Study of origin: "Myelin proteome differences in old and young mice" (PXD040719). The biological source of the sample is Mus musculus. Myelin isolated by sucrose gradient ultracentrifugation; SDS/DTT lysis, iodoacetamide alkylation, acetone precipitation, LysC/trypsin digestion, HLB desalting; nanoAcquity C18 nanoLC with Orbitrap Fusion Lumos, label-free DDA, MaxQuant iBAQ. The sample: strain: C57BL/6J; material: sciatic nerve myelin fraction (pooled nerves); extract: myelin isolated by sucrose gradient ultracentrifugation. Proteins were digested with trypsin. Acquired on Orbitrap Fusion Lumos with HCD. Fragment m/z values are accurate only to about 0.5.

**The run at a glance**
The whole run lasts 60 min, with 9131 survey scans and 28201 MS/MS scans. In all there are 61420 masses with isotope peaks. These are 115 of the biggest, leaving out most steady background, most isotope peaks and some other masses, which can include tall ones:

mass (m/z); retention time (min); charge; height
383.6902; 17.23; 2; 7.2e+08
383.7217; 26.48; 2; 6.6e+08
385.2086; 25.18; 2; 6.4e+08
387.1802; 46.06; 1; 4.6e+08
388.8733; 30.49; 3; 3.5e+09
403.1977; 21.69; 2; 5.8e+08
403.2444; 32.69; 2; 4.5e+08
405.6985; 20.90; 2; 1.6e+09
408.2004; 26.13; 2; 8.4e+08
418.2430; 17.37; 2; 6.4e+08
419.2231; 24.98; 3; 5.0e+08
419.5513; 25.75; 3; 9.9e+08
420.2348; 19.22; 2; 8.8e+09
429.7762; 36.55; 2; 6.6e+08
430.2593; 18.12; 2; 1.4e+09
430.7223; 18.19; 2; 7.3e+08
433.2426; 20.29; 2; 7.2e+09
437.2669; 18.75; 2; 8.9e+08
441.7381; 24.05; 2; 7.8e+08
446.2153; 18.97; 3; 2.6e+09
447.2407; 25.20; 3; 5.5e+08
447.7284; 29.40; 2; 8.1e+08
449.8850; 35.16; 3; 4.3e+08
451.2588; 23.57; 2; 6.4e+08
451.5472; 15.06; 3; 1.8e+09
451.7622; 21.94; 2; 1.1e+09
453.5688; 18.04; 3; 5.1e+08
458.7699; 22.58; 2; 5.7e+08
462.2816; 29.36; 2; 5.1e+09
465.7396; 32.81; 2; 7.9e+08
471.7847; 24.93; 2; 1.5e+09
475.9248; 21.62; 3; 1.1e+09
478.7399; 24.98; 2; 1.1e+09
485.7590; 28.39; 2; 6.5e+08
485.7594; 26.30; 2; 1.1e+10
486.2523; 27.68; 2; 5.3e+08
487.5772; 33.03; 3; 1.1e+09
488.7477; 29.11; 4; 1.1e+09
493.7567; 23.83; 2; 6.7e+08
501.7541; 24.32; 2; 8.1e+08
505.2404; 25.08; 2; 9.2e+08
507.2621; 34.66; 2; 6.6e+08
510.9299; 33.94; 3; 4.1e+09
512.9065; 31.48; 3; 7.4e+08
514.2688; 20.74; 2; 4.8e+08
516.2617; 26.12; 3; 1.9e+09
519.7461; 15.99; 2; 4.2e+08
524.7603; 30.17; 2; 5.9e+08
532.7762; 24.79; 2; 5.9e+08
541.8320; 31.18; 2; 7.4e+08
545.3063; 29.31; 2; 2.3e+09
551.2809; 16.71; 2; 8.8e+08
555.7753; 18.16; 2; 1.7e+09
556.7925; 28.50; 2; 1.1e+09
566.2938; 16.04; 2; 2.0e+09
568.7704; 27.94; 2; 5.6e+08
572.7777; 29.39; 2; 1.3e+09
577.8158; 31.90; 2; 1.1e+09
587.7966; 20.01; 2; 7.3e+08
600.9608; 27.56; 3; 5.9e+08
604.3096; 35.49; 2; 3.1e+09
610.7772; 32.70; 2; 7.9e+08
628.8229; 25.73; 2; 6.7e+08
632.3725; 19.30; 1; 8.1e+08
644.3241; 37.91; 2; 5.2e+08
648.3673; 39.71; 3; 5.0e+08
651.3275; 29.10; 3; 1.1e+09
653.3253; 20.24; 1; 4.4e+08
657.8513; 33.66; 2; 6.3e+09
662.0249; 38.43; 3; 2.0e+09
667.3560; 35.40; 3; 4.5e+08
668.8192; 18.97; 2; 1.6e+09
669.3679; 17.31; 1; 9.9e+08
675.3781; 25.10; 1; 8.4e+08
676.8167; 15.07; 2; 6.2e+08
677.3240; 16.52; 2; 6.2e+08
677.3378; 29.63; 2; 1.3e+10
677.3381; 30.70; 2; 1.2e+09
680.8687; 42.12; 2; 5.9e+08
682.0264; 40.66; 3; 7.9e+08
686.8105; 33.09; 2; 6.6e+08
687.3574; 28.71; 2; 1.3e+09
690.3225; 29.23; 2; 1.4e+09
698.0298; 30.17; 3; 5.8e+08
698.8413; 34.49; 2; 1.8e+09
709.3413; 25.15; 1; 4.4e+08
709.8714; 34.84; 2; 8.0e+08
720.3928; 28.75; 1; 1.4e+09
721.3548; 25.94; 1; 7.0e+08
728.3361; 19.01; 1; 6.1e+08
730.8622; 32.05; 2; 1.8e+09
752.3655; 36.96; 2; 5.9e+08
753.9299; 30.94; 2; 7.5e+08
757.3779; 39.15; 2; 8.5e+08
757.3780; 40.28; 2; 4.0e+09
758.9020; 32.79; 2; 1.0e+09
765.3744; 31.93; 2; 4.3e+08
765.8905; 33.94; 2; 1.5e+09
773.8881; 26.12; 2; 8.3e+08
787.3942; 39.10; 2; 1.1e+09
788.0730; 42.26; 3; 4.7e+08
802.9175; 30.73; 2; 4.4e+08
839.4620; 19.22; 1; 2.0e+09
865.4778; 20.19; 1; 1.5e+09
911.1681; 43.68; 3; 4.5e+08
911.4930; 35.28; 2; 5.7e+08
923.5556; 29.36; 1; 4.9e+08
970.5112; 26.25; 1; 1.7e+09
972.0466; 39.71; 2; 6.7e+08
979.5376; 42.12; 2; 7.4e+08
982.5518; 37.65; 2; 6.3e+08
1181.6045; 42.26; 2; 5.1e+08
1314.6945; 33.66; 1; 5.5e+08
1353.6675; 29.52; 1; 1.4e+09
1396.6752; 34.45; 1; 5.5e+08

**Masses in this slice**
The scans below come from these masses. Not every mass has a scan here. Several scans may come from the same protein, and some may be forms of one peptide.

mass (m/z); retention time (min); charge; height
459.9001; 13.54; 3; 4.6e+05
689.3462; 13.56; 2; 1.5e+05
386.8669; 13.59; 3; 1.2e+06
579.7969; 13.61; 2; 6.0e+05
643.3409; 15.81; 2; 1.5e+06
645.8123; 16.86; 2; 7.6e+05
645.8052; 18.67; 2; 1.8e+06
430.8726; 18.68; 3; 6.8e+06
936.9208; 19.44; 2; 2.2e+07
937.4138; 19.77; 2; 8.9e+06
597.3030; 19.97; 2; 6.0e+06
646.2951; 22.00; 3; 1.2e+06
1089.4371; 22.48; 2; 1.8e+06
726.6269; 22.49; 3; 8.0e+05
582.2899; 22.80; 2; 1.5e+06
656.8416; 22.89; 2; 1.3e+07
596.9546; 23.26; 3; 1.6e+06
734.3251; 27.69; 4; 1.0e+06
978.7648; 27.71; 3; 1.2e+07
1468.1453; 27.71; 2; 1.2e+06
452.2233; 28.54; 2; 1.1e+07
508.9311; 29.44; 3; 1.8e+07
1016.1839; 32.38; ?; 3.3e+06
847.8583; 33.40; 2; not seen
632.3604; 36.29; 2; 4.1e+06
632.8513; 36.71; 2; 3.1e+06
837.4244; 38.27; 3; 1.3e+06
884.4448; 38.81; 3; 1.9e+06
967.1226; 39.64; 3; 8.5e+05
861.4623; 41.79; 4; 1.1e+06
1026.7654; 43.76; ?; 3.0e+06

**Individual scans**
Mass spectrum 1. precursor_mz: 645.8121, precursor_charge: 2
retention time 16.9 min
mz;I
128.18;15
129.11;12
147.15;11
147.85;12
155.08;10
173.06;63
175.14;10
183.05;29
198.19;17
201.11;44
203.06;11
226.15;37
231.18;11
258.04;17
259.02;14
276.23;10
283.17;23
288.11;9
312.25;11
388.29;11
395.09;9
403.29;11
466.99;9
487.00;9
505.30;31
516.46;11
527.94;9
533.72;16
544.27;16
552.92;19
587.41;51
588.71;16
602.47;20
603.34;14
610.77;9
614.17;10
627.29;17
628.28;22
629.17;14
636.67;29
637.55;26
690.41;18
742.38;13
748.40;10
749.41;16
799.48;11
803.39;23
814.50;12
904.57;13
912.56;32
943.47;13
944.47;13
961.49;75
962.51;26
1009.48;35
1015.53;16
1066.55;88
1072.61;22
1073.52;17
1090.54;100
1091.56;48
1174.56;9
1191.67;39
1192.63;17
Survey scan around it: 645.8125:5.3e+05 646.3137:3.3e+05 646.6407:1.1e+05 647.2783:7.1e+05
Assignment: VTEGTIREEQE [very strong, 99%]
Protein: Band 4.1-like protein 2 (Epb41l2, O70318)
Matched peaks: 173.06 a2+ | 183.05 b2-H2O+ | 201.11 b2+ | 276.23 y2+ | 312.25 b3-H2O+ | 587.41 y10-H2O++ | 690.41 y5+ | 803.39 y6+ | 904.57 y7+ | 943.47 y8-H2O+ | 961.49 y8+ | 962.51 y8+ isotope | 1015.53 b9+ | 1090.54 y9+ | 1091.56 y9+ isotope | 1174.56 y10-NH3+ | 1191.67 y10+ | 1192.63 y10+ isotope

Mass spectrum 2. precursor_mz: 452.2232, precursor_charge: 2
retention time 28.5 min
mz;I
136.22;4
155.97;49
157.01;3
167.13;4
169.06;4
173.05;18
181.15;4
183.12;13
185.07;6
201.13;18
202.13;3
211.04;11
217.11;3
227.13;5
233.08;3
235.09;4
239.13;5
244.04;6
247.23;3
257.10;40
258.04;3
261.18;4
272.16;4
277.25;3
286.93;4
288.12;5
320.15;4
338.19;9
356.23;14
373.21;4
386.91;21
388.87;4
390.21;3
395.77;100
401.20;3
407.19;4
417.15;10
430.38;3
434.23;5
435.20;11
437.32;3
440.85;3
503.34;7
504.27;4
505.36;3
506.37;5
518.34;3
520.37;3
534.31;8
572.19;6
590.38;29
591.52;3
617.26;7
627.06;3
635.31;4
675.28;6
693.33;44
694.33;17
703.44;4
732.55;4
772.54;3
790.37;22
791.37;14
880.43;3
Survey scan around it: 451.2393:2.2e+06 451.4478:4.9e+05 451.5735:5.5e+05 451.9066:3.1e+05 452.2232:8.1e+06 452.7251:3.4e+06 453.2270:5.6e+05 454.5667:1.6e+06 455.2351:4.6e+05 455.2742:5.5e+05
Assignment: LPCSFVTH [very strong, 99%]
Protein: Band 4.1-like protein 2 (Epb41l2, O70318) (or a close relative)
Matched peaks: 155.97 y1+ | 183.12 a2+ | 211.04 b2+ | 239.13 y2-H2O+ | 257.10 y2+ | 338.19 y3-H2O+ or y6-H2O++ | 356.23 y3+ | 386.91 y7-H2O++ | 395.77 y7++ | 401.20 b4+ | 503.34 y4+ | 590.38 y5+ | 591.52 y5+ isotope | 675.28 y6-H2O+ | 693.33 y6+ | 694.33 y6+ isotope | 790.37 y7+

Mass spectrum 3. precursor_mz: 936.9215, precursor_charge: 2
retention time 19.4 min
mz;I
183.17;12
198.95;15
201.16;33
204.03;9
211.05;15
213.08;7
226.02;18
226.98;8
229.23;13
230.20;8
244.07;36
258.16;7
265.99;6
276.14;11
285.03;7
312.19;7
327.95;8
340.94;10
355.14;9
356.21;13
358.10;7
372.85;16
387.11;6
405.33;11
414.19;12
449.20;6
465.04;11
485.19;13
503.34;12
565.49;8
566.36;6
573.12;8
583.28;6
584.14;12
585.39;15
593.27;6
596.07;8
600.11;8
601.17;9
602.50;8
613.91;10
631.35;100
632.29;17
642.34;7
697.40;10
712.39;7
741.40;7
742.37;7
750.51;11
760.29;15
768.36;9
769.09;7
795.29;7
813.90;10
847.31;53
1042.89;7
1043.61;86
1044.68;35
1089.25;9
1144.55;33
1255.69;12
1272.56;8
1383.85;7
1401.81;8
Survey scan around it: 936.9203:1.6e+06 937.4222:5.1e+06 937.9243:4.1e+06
Assignment: EVENEQTPVSEPEEEK [very strong, 99%]
Protein: Band 4.1-like protein 2 (Epb41l2, O70318)
Matched peaks: 201.16 a2+ | 211.05 b2-H2O+ | 229.23 b2+ | 258.16 y2-H2O+ | 276.14 y2+ | 358.10 b3+ | 387.11 y3-H2O+ | 405.33 y3+ | 583.28 b5-H2O+ | 584.14 b5-NH3+ | 601.17 b5+ | 631.35 y5+ | 632.29 y5+ isotope | 712.39 b6-NH3+ | 742.37 y6-H2O+ | 760.29 y6+ | 847.31 y7+ | 1043.61 y9+ | 1044.68 y9+ isotope | 1144.55 y10+ | 1255.69 y11-NH3+ | 1272.56 y11+ | 1383.85 y12-H2O+ | 1401.81 y12+

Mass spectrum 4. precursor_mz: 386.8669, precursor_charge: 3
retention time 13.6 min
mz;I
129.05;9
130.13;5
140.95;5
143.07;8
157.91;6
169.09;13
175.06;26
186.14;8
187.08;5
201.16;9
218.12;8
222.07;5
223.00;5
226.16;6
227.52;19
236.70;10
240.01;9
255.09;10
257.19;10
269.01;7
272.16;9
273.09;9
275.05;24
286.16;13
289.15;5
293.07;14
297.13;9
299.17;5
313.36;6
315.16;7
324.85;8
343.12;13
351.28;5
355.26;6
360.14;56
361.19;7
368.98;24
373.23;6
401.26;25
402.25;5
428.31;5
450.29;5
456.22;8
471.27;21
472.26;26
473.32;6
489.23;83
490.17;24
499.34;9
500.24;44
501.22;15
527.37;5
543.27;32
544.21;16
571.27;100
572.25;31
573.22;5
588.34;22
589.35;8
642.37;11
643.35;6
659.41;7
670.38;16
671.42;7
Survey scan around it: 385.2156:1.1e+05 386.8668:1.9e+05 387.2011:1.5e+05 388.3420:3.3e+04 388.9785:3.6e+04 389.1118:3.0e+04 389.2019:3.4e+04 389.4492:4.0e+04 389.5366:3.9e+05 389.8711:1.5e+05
Assignment: DREVAVEGQR [very strong, 99%]
Protein: AHNAK nucleoprotein 2 (Ahnak2, A0A7N9VR94)
Matched peaks: 175.06 y1+ | 201.16 b3++ | 255.09 b2-NH3+ | 272.16 b2+ | 343.12 y3-NH3+ | 360.14 y3+ | 361.19 y3+ isotope | 373.23 a3+ | 401.26 b3+ | 402.25 b3+ isotope | 471.27 y4-H2O+ | 472.26 y4-NH3+ or a4+ | 489.23 y4+ | 490.17 y4+ isotope | 500.24 b4+ | 501.22 b4+ isotope | 571.27 b5+ | 572.25 b5+ isotope | 588.34 y5+ | 589.35 y5+ isotope | 659.41 y6+ | 670.38 b6+ | 671.42 b6+ isotope

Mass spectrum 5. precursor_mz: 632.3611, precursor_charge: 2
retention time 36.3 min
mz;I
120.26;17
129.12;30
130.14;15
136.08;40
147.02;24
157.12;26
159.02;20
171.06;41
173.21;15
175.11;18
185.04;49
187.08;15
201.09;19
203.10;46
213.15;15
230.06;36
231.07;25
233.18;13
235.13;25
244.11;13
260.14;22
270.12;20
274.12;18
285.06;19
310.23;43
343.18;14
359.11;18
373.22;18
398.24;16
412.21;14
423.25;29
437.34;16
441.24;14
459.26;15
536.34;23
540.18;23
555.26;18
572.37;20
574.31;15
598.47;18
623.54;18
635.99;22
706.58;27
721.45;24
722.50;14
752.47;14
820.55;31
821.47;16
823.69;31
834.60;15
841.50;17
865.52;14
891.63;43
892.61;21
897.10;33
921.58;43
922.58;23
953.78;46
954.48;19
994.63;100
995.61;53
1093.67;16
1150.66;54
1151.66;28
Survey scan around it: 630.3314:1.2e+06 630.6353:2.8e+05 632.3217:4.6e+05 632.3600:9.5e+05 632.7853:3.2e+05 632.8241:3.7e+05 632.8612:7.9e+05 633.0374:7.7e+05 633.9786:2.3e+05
Assignment: LGVCANGLLIYK [very strong, 99%]
Protein: Band 4.1-like protein 2 (Epb41l2, O70318)
Matched peaks: 129.12 y1-H2O+ | 136.08 imm(Y) | 147.02 y1+ | 171.06 b2+ | 270.12 b3+ | 310.23 y2+ | 373.22 b4+ | 423.25 y3+ | 536.34 y4+ | 623.54 precursor-H2O++ | 706.58 y6+ | 820.55 y7+ | 821.47 y7+ isotope | 841.50 b9+ | 891.63 y8+ | 892.61 y8+ isotope | 954.48 b10+ | 994.63 y9+ | 995.61 y9+ isotope | 1093.67 y10+ | 1150.66 y11+ | 1151.66 y11+ isotope

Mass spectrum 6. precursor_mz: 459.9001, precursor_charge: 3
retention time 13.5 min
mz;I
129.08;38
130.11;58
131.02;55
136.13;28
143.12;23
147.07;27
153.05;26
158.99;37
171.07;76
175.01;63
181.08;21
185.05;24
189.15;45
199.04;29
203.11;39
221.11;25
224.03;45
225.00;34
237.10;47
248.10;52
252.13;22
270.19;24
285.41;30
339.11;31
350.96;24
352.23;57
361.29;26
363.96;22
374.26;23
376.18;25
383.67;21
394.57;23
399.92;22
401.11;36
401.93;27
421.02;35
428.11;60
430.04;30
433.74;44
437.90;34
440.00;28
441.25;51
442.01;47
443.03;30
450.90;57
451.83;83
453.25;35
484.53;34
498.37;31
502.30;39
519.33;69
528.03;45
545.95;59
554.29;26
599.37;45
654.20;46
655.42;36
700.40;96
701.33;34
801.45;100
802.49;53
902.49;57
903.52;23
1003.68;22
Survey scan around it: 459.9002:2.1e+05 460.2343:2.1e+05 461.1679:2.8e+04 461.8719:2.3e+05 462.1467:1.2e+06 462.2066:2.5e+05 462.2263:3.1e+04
Assignment: ESASTTTTTHITK [very strong, 99%]
Protein: Band 4.1-like protein 2 (Epb41l2, O70318)
Matched peaks: 129.08 y1-H2O+ | 147.07 y1+ | 181.08 y3++ | 189.15 a2+ | 199.04 b2-H2O+ | 248.10 y2+ | 270.19 b3-H2O+ | 350.96 y6++ | 361.29 y3+ | 401.11 y7++ | 451.83 y8++ | 498.37 y4+ | 502.30 y9++ | 545.95 y10++ | 599.37 y5+ | 700.40 y6+ | 701.33 y6+ isotope | 801.45 y7+ | 802.49 y7+ isotope | 902.49 y8+ | 903.52 y8+ isotope | 1003.68 y9+

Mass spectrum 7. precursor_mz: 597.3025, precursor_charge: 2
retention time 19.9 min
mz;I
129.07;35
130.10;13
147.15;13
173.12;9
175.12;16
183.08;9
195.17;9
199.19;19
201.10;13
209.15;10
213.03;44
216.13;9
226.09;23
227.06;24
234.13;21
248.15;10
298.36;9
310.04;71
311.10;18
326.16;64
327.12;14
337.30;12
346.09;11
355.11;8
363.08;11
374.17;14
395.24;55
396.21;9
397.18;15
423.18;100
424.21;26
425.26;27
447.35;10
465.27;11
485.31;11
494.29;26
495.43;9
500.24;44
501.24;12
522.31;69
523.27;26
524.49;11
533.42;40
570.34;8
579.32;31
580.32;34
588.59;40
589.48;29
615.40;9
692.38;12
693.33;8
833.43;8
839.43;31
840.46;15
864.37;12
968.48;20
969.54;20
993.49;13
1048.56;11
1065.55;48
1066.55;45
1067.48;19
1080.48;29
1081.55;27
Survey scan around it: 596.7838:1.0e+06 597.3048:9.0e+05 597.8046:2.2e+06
Assignment: KPEFINCQSK [very strong, 99%]
Protein: Syntaxin-binding protein 6 (Stxbp6, Q8R3T5)
Matched peaks: 129.07 y1-H2O+ | 147.15 y1+ | 209.15 b2-NH3+ | 216.13 y2-H2O+ | 226.09 b2+ | 234.13 y2+ | 337.30 b3-H2O+ | 355.11 b3+ | 465.27 y4+ | 485.31 b4-NH3+ | 533.42 y9++ | 579.32 y5+ | 588.59 precursor-H2O++ | 615.40 b5+ | 692.38 y6+ | 839.43 y7+ | 840.46 y7+ isotope | 968.48 y8+ | 1065.55 y9+

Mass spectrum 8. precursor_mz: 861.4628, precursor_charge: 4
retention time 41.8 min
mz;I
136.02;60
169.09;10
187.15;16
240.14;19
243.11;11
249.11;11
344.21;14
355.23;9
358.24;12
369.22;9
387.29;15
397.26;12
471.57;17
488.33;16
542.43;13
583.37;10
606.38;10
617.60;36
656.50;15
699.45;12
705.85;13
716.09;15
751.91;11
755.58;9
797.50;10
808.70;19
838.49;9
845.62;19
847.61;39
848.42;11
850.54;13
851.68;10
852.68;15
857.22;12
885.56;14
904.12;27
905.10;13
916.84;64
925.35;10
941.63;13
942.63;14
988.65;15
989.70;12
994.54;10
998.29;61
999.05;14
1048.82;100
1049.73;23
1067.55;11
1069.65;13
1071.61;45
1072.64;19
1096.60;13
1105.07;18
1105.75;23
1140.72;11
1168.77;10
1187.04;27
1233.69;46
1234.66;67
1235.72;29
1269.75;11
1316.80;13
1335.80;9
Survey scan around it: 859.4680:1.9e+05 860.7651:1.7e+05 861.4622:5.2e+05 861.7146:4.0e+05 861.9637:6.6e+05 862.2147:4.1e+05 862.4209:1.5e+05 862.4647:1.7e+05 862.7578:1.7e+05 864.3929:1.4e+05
Assignment: IPFLATGGQGEYLTYICLSVTNKKPTQASITK [very strong, 99%]
Protein: Syntaxin-binding protein 6 (Stxbp6, Q8R3T5)
Matched peaks: 136.02 imm(Y) | 344.21 y3-NH3+ | 358.24 b3+ | 471.57 b4+ | 542.43 b5+ | 808.70 y15++ | 845.62 y8+ | 857.22 precursor-H2O++++ | 885.56 b9+ | 916.84 y17++ | 942.63 b10+ | 998.29 y18++ | 1048.82 y19++ | 1071.61 b11+ | 1072.64 b11+ isotope | 1187.04 y21++ | 1234.66 b12+ | 1316.80 y12+

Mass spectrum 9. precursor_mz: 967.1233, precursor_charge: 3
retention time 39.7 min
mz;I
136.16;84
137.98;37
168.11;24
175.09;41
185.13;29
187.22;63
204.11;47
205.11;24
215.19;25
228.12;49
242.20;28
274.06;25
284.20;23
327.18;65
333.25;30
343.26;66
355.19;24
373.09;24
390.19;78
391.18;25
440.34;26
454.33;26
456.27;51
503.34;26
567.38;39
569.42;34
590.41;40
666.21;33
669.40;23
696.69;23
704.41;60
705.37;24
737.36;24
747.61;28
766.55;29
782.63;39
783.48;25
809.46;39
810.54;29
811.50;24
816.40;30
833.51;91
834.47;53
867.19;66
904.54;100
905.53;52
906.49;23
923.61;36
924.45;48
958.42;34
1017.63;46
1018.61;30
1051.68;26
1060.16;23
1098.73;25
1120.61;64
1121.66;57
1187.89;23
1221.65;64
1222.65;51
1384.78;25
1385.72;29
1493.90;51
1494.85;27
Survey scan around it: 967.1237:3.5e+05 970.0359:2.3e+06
Assignment: TLQLLNVGEEDDGEYTCLAENSLGSAR via the M+2 peak [very strong, 98%]
Protein: Neural cell adhesion molecule L1 (L1cam, P11627)
Matched peaks: 136.16 imm(Y) | 175.09 y1+ | 187.22 a2+ | 215.19 b2+ | 228.12 y2-H2O+ | 333.25 y3+ | 343.26 b3+ | 390.19 y4+ | 391.18 y4+ isotope | 456.27 b4+ | 503.34 y5+ | 569.42 b5+ | 590.41 y6+ | 704.41 y7+ | 705.37 y7+ isotope | 782.63 b7+ | 783.48 b7+ isotope | 833.51 y8+ | 834.47 y8+ isotope | 904.54 y9+ | 905.53 y9+ isotope | 1017.63 y10+ | 1018.61 y10+ isotope | 1120.61 y11+ | 1121.66 y11+ isotope | 1221.65 y12+ | 1222.65 y12+ isotope | 1384.78 y13+ or b13+

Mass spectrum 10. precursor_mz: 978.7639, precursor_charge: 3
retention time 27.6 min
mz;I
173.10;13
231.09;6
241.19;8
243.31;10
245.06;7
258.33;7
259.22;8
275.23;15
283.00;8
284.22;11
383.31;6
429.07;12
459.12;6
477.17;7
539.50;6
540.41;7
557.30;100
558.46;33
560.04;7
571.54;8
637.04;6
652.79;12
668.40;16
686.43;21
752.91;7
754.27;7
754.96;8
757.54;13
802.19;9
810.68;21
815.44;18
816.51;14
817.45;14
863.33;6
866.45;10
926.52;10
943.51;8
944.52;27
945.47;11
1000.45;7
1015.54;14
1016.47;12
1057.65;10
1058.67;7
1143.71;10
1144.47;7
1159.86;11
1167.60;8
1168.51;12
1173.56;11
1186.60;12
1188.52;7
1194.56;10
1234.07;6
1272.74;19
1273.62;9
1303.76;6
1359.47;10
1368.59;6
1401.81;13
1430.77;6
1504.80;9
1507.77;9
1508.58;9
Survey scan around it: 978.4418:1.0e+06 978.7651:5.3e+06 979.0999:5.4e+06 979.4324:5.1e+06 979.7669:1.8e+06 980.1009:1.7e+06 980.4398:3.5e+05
Assignment: VTEGTIREEQEECDEELEEEPGQGAK [very strong, 99%]
Protein: Band 4.1-like protein 2 (Epb41l2, O70318)
Matched peaks: 173.10 a2+ | 258.33 y3-NH3+ | 275.23 y3+ | 539.50 y6-H2O+ | 540.41 y6-NH3+ | 557.30 y6+ | 558.46 y6+ isotope | 637.04 b11++ | 668.40 y7-H2O+ | 686.43 y7+ | 752.91 b13++ | 757.54 b7+ | 810.68 b14++ or y21-H2O+++ | 815.44 y8+ | 926.52 y9-H2O+ | 944.52 y9+ | 945.47 y9+ isotope | 1015.54 b9+ | 1057.65 y10+ | 1058.67 y10+ isotope | 1143.71 b10+ | 1167.60 y20++ | 1186.60 y11+ | 1272.74 b11+ | 1273.62 b11+ isotope | 1401.81 b12+ | 1430.77 y13+ | 1504.80 b13+

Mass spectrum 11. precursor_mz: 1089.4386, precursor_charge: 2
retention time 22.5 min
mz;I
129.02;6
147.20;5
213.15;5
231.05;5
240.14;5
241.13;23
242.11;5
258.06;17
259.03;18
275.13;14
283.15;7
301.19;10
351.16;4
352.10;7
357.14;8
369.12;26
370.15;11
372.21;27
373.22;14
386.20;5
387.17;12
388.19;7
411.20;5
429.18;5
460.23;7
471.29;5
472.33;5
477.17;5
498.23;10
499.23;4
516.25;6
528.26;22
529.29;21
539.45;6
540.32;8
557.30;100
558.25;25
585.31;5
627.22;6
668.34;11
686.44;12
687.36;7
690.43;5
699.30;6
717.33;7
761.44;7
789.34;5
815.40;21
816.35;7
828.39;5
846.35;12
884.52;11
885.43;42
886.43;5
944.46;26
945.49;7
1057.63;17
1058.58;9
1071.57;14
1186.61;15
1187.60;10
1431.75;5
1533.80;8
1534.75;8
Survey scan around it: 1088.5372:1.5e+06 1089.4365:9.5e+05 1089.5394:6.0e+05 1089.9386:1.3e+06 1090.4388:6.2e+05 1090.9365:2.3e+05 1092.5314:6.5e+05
Relative to scan 10, the neutral mass is about 756.41 Da lighter. Shared peaks include that scan's y3+, y6+, y7+, y8+, y9+, y10+ and y11+. Shifted by that mass: scan 10's b9+ to 259.03 (b2+ here), b10+ to 387.17 (b3+ here), b11+ to 516.25 (b4+ here).
Assignment: EEQEECDEELEEEPGQGAK [very strong, 99%]
Protein: Band 4.1-like protein 2 (Epb41l2, O70318)
Matched peaks: 129.02 y1-H2O+ | 147.20 y1+ | 231.05 a2+ | 241.13 b2-H2O+ | 259.03 b2+ | 275.13 y3+ | 369.12 b3-H2O+ | 386.20 y4-NH3+ | 387.17 b3+ | 460.23 y5+ | 498.23 b4-H2O+ | 516.25 b4+ | 539.45 y6-H2O+ | 540.32 y6-NH3+ | 557.30 y6+ | 558.25 y6+ isotope | 627.22 b5-H2O+ | 668.34 y7-H2O+ | 686.44 y7+ | 815.40 y8+ | 816.35 y8+ isotope | 846.35 b7-NH3+ | 944.46 y9+ | 945.49 y9+ isotope | 1057.63 y10+ | 1058.58 y10+ isotope | 1186.61 y11+ | 1187.60 y11+ isotope | 1533.80 y14+ | 1534.75 y14+ isotope

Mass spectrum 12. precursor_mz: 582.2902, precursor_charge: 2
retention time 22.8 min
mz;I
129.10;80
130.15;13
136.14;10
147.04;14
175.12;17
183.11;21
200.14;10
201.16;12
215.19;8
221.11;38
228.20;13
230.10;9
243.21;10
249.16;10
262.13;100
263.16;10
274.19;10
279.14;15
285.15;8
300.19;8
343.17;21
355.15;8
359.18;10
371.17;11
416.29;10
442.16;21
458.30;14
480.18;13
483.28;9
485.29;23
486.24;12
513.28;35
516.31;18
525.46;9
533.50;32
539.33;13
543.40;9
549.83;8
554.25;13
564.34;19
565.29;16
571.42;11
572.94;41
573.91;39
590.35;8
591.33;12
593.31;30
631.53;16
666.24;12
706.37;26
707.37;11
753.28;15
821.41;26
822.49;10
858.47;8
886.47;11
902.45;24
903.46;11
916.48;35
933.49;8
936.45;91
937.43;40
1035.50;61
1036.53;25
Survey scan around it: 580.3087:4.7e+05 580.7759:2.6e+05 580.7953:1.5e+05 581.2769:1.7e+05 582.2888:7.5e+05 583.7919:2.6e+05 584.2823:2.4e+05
Assignment: KVDDIICDSR [very strong, 99%]
Protein: Laminin subunit beta-1 (Lamb1, P02469)
Matched peaks: 175.12 y1+ | 200.14 a2+ | 228.20 b2+ | 262.13 y2+ | 343.17 b3+ | 359.18 y3-H2O+ | 458.30 b4+ | 480.18 y4+ | 554.25 b5-NH3+ | 571.42 b5+ | 572.94 precursor-H2O++ | 593.31 y5+ | 706.37 y6+ | 707.37 y6+ isotope | 821.41 y7+ | 822.49 y7+ isotope | 902.45 b8+ | 903.46 b8+ isotope | 936.45 y8+ | 937.43 y8+ isotope | 1035.50 y9+ | 1036.53 y9+ isotope

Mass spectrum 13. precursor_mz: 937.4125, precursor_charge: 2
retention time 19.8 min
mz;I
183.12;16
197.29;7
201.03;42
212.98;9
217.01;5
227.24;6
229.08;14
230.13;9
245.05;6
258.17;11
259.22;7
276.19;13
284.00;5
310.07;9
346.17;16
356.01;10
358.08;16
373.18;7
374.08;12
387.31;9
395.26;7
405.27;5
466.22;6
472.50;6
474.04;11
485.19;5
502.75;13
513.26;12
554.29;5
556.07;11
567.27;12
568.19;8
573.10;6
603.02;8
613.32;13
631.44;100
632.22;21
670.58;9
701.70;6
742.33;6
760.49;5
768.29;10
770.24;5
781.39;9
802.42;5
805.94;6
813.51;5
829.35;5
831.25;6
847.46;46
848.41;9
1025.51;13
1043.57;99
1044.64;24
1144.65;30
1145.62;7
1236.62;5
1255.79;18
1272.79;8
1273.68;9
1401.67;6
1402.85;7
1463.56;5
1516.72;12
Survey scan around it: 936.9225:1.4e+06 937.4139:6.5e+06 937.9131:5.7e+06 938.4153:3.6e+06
Against scan 3, the neutral mass is about 0.98 Da heavier. The peaks in common include that scan's y3+, y5+, y6+, y7+, y9+, y10+, y11+ and y12+.
Assignment: EVEN[+0.9840]EQTPVSEPEEEK [weak, 55%]; else EVENEQ[+0.9840]TPVSEPEEEK [weak, 40%]
The fragments leave the site open.
Protein: Band 4.1-like protein 2 (Epb41l2, O70318)
Matched peaks for the leading candidate: 201.03 a2+ | 229.08 b2+ | 258.17 y2-H2O+ | 276.19 y2+ | 358.08 b3+ | 387.31 y3-H2O+ | 405.27 y3+ | 474.04 y8++ | 513.26 y9-H2O++ | 573.10 y10++ | 613.32 y5-H2O+ | 631.44 y5+ | 742.33 y6-H2O+ | 760.49 y6+ | 813.51 b7-H2O+ | 829.35 y7-H2O+ | 831.25 b7+ | 847.46 y7+ | 848.41 y7+ isotope | 1025.51 y9-H2O+ | 1043.57 y9+ | 1044.64 y9+ isotope | 1144.65 y10+ | 1145.62 y10+ isotope | 1272.79 y11+ | 1401.67 y12+ | 1516.72 y13+

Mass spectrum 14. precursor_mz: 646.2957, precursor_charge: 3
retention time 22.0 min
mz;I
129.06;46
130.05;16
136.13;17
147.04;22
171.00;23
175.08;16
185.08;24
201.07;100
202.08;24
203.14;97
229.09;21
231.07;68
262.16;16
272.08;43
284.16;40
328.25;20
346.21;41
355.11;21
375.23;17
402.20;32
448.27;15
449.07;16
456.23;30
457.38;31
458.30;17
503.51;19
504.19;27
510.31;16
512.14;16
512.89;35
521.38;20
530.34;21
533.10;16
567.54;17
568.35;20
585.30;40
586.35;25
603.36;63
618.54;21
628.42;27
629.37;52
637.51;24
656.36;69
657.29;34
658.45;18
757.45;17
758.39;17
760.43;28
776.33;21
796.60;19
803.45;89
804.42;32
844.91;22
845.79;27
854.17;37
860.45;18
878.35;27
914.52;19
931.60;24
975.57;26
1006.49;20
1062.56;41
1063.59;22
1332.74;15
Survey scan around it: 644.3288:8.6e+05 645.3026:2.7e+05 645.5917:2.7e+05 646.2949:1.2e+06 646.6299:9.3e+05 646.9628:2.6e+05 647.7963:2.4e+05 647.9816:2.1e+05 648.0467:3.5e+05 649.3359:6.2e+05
Assignment: TEDMKN[+0.9840]SAQQFAETAHK [strong, 95%]
Protein: Syntaxin-binding protein 6 (Stxbp6, Q8R3T5)
Matched peaks: 129.06 y1-H2O+ | 147.04 y1+ | 203.14 a2+ | 231.07 b2+ | 284.16 y2+ | 346.21 b3+ | 355.11 y3+ | 402.20 y7++ | 456.23 y4+ | 504.19 b9++ | 521.38 y9-H2O++ | 530.34 y9++ | 585.30 y5+ | 656.36 y6+ | 657.29 y6+ isotope | 796.60 y14++ | 803.45 y7+ | 804.42 y7+ isotope | 844.91 y15-H2O++ | 854.17 y15++ | 878.35 b8+ | 931.60 y8+ | 1006.49 b9+ | 1332.74 y12+

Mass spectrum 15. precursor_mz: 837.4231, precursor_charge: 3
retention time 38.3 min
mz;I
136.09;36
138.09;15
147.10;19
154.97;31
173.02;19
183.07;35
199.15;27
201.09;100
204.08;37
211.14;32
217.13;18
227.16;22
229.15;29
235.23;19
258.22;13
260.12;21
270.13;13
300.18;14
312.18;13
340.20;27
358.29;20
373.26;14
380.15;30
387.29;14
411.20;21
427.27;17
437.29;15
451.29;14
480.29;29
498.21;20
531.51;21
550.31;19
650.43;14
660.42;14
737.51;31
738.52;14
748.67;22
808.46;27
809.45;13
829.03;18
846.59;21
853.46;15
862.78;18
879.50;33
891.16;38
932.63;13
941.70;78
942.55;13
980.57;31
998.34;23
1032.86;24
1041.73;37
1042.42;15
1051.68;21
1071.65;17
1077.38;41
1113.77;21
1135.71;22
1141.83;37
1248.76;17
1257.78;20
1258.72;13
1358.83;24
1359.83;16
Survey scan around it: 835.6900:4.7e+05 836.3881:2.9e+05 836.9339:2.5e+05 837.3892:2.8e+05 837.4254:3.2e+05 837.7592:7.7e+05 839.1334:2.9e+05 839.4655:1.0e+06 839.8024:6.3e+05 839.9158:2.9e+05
Assignment: EVEASITGPMHTGSPGLWEASILK [very strong, 99%]
Protein: AHNAK nucleoprotein 2 (Ahnak2, A0A7N9VR94)
Matched peaks: 147.10 y1+ | 201.09 a2+ | 211.14 b2-H2O+ | 229.15 b2+ | 260.12 y2+ | 340.20 b3-H2O+ | 358.29 b3+ | 373.26 y3+ | 411.20 b4-H2O+ | 480.29 y8++ | 498.21 b5-H2O+ | 531.51 y5+ | 660.42 y6+ | 748.67 y14++ | 846.59 y7+ | 862.78 y16++ | 891.16 y17++ | 932.63 y18-H2O++ | 941.70 y18++ | 998.34 y19++ | 1041.73 y20++ | 1077.38 y21++ | 1113.77 y10+ | 1141.83 y22++ | 1257.78 y12+ | 1258.72 y12+ isotope | 1358.83 y13+ | 1359.83 y13+ isotope

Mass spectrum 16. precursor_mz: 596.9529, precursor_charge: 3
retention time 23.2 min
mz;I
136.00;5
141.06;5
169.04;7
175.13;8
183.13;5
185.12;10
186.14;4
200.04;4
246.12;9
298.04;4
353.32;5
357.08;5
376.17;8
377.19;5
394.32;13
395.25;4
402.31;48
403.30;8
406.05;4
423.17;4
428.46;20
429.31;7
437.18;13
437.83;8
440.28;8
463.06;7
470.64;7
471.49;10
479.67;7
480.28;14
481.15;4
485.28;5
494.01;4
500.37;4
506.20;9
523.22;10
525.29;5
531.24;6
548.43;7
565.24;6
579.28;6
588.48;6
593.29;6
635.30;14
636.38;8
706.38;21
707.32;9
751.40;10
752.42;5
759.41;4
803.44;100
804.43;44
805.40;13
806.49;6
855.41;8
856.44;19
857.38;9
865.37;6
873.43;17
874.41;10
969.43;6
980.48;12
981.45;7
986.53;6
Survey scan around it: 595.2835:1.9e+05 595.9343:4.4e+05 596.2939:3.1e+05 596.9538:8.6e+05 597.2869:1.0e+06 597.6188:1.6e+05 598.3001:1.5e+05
Assignment: QQHPGPGGNIPAEMEAR [very strong, 99%]
Protein: AHNAK nucleoprotein 2 (Ahnak2, A0A7N9VR94)
Matched peaks: 175.13 y1+ | 246.12 y2+ or b4++ | 376.17 b3-H2O+ | 394.32 b3+ | 395.25 b3+ isotope | 402.31 y7++ | 428.46 b9-H2O++ | 437.18 b9++ | 494.01 b10++ | 506.20 y4+ | 531.24 b5-NH3+ | 635.30 y5+ | 706.38 y6+ | 707.32 y6+ isotope | 759.41 b8+ | 803.44 y7+ | 804.43 y7+ isotope | 855.41 b9-H2O+ | 856.44 b9-NH3+ | 857.38 b9-NH3+ isotope | 873.43 b9+ | 874.41 b9+ isotope | 969.43 b10-NH3+ | 986.53 b10+

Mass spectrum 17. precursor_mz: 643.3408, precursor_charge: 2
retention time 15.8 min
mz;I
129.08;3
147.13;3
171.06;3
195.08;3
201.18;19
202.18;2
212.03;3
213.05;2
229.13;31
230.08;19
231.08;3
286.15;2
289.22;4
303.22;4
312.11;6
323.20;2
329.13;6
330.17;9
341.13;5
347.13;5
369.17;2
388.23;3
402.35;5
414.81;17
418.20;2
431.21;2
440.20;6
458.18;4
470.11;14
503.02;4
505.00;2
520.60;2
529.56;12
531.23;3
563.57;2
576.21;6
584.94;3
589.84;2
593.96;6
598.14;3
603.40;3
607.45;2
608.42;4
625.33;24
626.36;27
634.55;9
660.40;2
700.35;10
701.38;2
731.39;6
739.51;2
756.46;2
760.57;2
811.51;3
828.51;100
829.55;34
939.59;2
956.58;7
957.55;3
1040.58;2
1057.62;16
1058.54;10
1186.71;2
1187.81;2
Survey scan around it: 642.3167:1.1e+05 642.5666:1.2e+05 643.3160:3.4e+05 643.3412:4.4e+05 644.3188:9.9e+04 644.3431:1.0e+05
Assignment: VETQPAEEVRK [very strong, 99%]
Protein: Band 4.1-like protein 2 (Epb41l2, O70318)
Matched peaks: 129.08 y1-H2O+ | 147.13 y1+ | 201.18 a2+ | 229.13 b2+ | 303.22 y2+ | 312.11 b3-H2O+ | 330.17 b3+ | 402.35 y3+ | 414.81 y7++ | 440.20 b4-H2O+ | 458.18 b4+ | 529.56 y9++ | 531.23 y4+ | 593.96 y10++ | 608.42 b6-H2O+ | 626.36 b6+ | 634.55 precursor-H2O++ | 660.40 y5+ | 731.39 y6+ | 811.51 y7-NH3+ | 828.51 y7+ | 829.55 y7+ isotope | 956.58 y8+ | 957.55 y8+ isotope | 1040.58 y9-NH3+ | 1057.62 y9+ | 1058.54 y9+ isotope | 1186.71 y10+ | 1187.81 y10+ isotope

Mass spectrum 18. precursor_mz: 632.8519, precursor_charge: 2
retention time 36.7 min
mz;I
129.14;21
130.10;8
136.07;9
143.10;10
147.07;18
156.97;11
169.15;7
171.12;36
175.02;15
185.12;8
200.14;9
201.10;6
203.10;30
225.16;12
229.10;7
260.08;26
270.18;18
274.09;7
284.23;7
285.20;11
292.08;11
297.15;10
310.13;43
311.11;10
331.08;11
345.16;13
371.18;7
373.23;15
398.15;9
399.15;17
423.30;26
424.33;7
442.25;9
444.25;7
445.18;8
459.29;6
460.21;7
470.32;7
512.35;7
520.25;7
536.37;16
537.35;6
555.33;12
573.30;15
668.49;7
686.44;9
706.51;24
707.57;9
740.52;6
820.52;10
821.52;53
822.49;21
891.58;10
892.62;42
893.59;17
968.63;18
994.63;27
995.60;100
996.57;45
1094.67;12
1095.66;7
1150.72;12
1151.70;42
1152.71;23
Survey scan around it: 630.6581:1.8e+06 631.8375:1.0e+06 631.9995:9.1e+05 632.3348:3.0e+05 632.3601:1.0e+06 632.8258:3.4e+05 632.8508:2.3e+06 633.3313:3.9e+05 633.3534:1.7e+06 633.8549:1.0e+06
Relative to scan 5, this peptide measures about 0.98 Da heavier. Recurring here: scan 5's b2+, b3+, b4+, y1+, y2+, y3+, y4+ and y6+.
Assignment: LGVCAN[+0.9840]GLLIYK [strong, 95%]
Protein: Band 4.1-like protein 2 (Epb41l2, O70318)
Matched peaks: 129.14 y1-H2O+ | 136.07 imm(Y) | 143.10 a2+ | 147.07 y1+ | 171.12 b2+ | 270.18 b3+ | 310.13 y2+ | 345.16 a4+ | 373.23 b4+ | 423.30 y3+ | 424.33 y3+ isotope | 444.25 b5+ | 536.37 y4+ | 537.35 y4+ isotope | 706.51 y6+ | 707.57 y6+ isotope | 821.52 y7+ | 822.49 y7+ isotope | 892.62 y8+ | 893.59 y8+ isotope | 995.60 y9+ | 996.57 y9+ isotope | 1094.67 y10+ | 1095.66 y10+ isotope | 1151.70 y11+ | 1152.71 y11+ isotope

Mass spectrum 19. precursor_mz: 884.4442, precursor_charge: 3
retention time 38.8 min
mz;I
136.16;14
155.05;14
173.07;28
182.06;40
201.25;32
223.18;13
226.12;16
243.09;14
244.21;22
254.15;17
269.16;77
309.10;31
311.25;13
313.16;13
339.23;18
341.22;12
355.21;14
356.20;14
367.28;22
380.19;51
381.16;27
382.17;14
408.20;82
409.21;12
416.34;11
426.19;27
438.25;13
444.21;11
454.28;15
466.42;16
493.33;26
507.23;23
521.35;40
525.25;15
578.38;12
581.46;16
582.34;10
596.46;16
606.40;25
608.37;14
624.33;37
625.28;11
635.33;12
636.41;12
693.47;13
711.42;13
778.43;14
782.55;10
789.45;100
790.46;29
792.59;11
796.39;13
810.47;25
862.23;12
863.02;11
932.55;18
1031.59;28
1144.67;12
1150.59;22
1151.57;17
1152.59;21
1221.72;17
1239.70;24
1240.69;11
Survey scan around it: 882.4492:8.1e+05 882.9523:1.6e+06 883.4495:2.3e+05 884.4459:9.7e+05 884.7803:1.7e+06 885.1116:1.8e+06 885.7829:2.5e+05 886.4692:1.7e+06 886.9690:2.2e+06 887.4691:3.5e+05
Assignment: SLDGAPIGVVDQSPPGEGSVPGPGVISY [strong, 90%]
Protein: Band 4.1-like protein 2 (Epb41l2, O70318)
Matched peaks: 136.16 imm(Y) | 173.07 a2+ | 182.06 y1+ | 201.25 b2+ | 269.16 y2+ | 355.21 b4-H2O+ | 426.19 b5-H2O+ | 444.21 b5+ | 635.33 y6+ | 693.47 b8-H2O+ | 711.42 b8+ | 789.45 y8+ | 790.46 y8+ isotope | 810.47 b9+ | 1152.59 b12+ | 1221.72 b13-H2O+ | 1239.70 b13+ | 1240.69 b13+ isotope

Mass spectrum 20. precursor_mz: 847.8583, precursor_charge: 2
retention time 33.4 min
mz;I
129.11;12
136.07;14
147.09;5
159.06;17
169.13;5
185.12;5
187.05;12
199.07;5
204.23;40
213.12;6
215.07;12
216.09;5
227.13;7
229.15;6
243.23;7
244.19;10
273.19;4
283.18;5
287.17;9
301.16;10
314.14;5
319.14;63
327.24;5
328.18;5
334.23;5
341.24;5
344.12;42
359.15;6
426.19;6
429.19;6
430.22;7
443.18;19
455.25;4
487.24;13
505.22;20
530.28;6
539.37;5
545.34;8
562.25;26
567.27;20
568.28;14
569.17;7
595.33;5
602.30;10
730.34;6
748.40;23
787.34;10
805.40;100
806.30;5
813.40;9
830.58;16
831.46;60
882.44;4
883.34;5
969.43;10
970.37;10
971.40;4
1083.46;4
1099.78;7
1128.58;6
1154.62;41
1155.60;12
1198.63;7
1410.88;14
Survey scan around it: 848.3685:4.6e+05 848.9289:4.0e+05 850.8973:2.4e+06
Assignment: EGFYDLSAEDPYGCK via the M+1 peak [moderate, 80%]
Protein: Laminin subunit beta-1 (Lamb1, P02469), if the peptide is right
Matched peaks: 129.11 y1-H2O+ | 136.07 imm(Y) | 147.09 y1+ | 159.06 a2+ | 169.13 b2-H2O+ | 187.05 b2+ | 334.23 b3+ | 567.27 y5+ | 882.44 y8+ | 883.34 b8+ | 969.43 y9+

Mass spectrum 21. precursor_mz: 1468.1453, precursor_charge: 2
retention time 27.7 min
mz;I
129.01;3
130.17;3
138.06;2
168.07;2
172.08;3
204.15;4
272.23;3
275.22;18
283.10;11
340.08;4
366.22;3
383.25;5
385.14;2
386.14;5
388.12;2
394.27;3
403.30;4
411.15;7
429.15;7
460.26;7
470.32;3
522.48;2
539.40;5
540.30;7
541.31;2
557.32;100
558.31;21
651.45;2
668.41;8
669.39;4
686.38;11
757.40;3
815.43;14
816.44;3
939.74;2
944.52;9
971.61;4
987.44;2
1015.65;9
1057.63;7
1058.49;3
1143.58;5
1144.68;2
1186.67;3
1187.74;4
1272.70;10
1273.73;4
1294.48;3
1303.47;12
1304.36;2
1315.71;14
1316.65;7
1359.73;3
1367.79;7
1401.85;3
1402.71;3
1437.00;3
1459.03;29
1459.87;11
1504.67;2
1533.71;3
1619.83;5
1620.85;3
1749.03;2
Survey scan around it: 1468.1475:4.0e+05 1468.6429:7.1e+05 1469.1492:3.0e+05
Assignment: VTEGTIREEQEECDEELEEEPGQGAK via the M+1 peak [very strong, 99%]
Protein: Band 4.1-like protein 2 (Epb41l2, O70318)
Matched peaks: 275.22 y3+ | 403.30 y4+ | 470.32 b5-H2O+ | 539.40 y6-H2O+ | 540.30 y6-NH3+ | 541.31 y6-NH3+ isotope | 557.32 y6+ | 558.31 y6+ isotope | 668.41 y7-H2O+ | 686.38 y7+ | 757.40 b7+ | 815.43 y8+ | 816.44 y8+ isotope | 944.52 y9+ | 1015.65 b9+ | 1057.63 y10+ | 1058.49 y10+ isotope | 1143.58 b10+ | 1144.68 b10+ isotope | 1186.67 y11+ | 1272.70 b11+ | 1273.73 b11+ isotope | 1303.47 y23++ | 1315.71 y12+ | 1316.65 y12+ isotope | 1367.79 y24++ | 1401.85 b12+ | 1402.71 b12+ isotope | 1459.03 precursor-H2O++ | 1504.67 b13+ | 1533.71 y14+ | 1619.83 b14+ | 1620.85 b14+ isotope

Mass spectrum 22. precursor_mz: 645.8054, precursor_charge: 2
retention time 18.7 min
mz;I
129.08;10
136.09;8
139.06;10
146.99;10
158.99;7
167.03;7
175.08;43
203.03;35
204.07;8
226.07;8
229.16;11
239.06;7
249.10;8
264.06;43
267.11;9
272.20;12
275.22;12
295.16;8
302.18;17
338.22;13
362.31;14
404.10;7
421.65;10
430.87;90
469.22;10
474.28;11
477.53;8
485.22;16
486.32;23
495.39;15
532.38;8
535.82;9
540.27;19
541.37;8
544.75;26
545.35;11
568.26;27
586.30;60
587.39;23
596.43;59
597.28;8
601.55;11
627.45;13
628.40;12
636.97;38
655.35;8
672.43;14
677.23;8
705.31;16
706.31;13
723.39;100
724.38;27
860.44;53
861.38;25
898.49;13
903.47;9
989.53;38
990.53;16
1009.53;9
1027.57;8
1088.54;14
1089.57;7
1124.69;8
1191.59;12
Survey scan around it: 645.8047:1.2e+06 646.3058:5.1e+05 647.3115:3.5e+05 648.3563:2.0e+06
Assignment: VCVEHHTFYR [very strong, 99%]
Protein: Band 4.1-like protein 2 (Epb41l2, O70318)
Matched peaks: 136.09 imm(Y) | 175.08 y1+ or a2+ | 203.03 b2+ | 302.18 b3+ | 338.22 y2+ | 362.31 y5++ | 430.87 y6++ | 485.22 y3+ | 495.39 y7++ | 540.27 a5+ | 544.75 y8++ | 568.26 b5+ | 586.30 y4+ | 587.39 y4+ isotope | 596.43 y9++ | 636.97 precursor-H2O++ | 677.23 a6+ | 705.31 b6+ | 723.39 y5+ | 724.38 y5+ isotope | 860.44 y6+ | 861.38 y6+ isotope | 989.53 y7+ | 990.53 y7+ isotope | 1088.54 y8+ | 1089.57 y8+ isotope | 1191.59 y9+

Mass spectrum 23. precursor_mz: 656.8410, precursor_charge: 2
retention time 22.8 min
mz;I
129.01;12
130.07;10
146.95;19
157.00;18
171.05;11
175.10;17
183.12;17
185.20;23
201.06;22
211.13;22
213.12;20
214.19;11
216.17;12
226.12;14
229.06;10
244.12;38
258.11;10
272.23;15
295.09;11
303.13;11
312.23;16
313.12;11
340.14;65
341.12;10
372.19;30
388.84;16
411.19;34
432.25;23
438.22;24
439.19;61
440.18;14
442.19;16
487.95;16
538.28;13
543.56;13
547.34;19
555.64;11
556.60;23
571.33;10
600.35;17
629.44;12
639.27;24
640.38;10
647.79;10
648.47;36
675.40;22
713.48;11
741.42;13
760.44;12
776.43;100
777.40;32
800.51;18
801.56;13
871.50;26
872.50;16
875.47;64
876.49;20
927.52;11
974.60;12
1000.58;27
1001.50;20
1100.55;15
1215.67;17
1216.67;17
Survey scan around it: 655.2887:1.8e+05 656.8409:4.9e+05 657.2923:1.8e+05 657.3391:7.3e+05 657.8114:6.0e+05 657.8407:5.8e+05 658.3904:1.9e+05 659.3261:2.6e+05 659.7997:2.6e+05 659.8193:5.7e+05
Assignment: PSQEASLEVGAPK [very strong, 99%]
Protein: AHNAK nucleoprotein 2 (Ahnak2, A0A7N9VR94)
Matched peaks: 185.20 b2+ | 226.12 y2-H2O+ | 244.12 y2+ | 295.09 b3-H2O+ | 313.12 b3+ | 372.19 y4+ | 442.19 b4+ | 600.35 y6+ | 647.79 precursor-H2O++ | 713.48 y7+ | 800.51 y8+ | 871.50 y9+ | 872.50 y9+ isotope | 1000.58 y10+ | 1001.50 y10+ isotope | 1215.67 y12+

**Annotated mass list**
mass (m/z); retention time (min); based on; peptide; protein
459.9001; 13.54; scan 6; ESASTTTTTHITK; Epb41l2
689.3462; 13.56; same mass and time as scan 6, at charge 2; ESASTTTTTHITK; Epb41l2
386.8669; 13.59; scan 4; DREVAVEGQR; Ahnak2
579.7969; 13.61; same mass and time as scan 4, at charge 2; DREVAVEGQR; Ahnak2
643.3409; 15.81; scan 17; VETQPAEEVRK; Epb41l2
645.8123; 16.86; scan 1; VTEGTIREEQE; Epb41l2
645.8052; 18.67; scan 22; VCVEHHTFYR; Epb41l2
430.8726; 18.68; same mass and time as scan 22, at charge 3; VCVEHHTFYR; Epb41l2
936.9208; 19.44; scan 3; EVENEQTPVSEPEEEK; Epb41l2
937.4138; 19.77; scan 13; EVEN[+0.9840]EQTPVSEPEEEK (site uncertain); Epb41l2
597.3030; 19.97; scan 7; KPEFINCQSK; Stxbp6
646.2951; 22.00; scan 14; TEDMKN[+0.9840]SAQQFAETAHK; Stxbp6
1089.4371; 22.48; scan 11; EEQEECDEELEEEPGQGAK; Epb41l2
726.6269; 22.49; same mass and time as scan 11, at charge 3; EEQEECDEELEEEPGQGAK; Epb41l2
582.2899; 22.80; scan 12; KVDDIICDSR; Lamb1
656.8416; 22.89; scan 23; PSQEASLEVGAPK; Ahnak2
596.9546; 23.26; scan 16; QQHPGPGGNIPAEMEAR; Ahnak2
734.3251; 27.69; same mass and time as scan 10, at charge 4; VTEGTIREEQEECDEELEEEPGQGAK; Epb41l2
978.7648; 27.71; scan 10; VTEGTIREEQEECDEELEEEPGQGAK; Epb41l2
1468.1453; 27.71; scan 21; VTEGTIREEQEECDEELEEEPGQGAK via the M+1 peak; Epb41l2
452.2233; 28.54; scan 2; LPCSFVTH; Epb41l2 (or a close relative)
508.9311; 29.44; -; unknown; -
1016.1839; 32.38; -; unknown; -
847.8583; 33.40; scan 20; EGFYDLSAEDPYGCK via the M+1 peak (uncertain); Lamb1, if the peptide is right
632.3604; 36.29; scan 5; LGVCANGLLIYK; Epb41l2
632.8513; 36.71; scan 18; LGVCAN[+0.9840]GLLIYK; Epb41l2
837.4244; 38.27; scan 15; EVEASITGPMHTGSPGLWEASILK; Ahnak2
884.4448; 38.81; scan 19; SLDGAPIGVVDQSPPGEGSVPGPGVISY; Epb41l2
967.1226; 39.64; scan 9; TLQLLNVGEEDDGEYTCLAENSLGSAR via the M+2 peak; L1cam
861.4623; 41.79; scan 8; IPFLATGGQGEYLTYICLSVTNKKPTQASITK; Stxbp6
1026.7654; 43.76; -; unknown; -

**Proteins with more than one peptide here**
- Scans 1, 2, 3, 5, 6, 10, 11, 13, 17, 18, 19, 21 and 22: 10 peptides of Band 4.1-like protein 2 (Epb41l2, O70318). These scans cover residues 29-44, 154-164, 319-326, 414-425, 480-489, 543-570, 744-769 and 914-926 of its 988 residues. 1 of the peptides could also come from a close relative.
- Scans 4, 15, 16 and 23: 4 peptides of AHNAK nucleoprotein 2 (Ahnak2, A0A7N9VR94). These scans cover residues 359-368, 1722-1734, 3058-3074 and 3143-3166 of its 3501 residues.
- Scans 7, 8 and 14: 3 peptides of Syntaxin-binding protein 6 (Stxbp6, Q8R3T5). These scans cover residues 33-64, 138-147 and 187-203 of its 210 residues.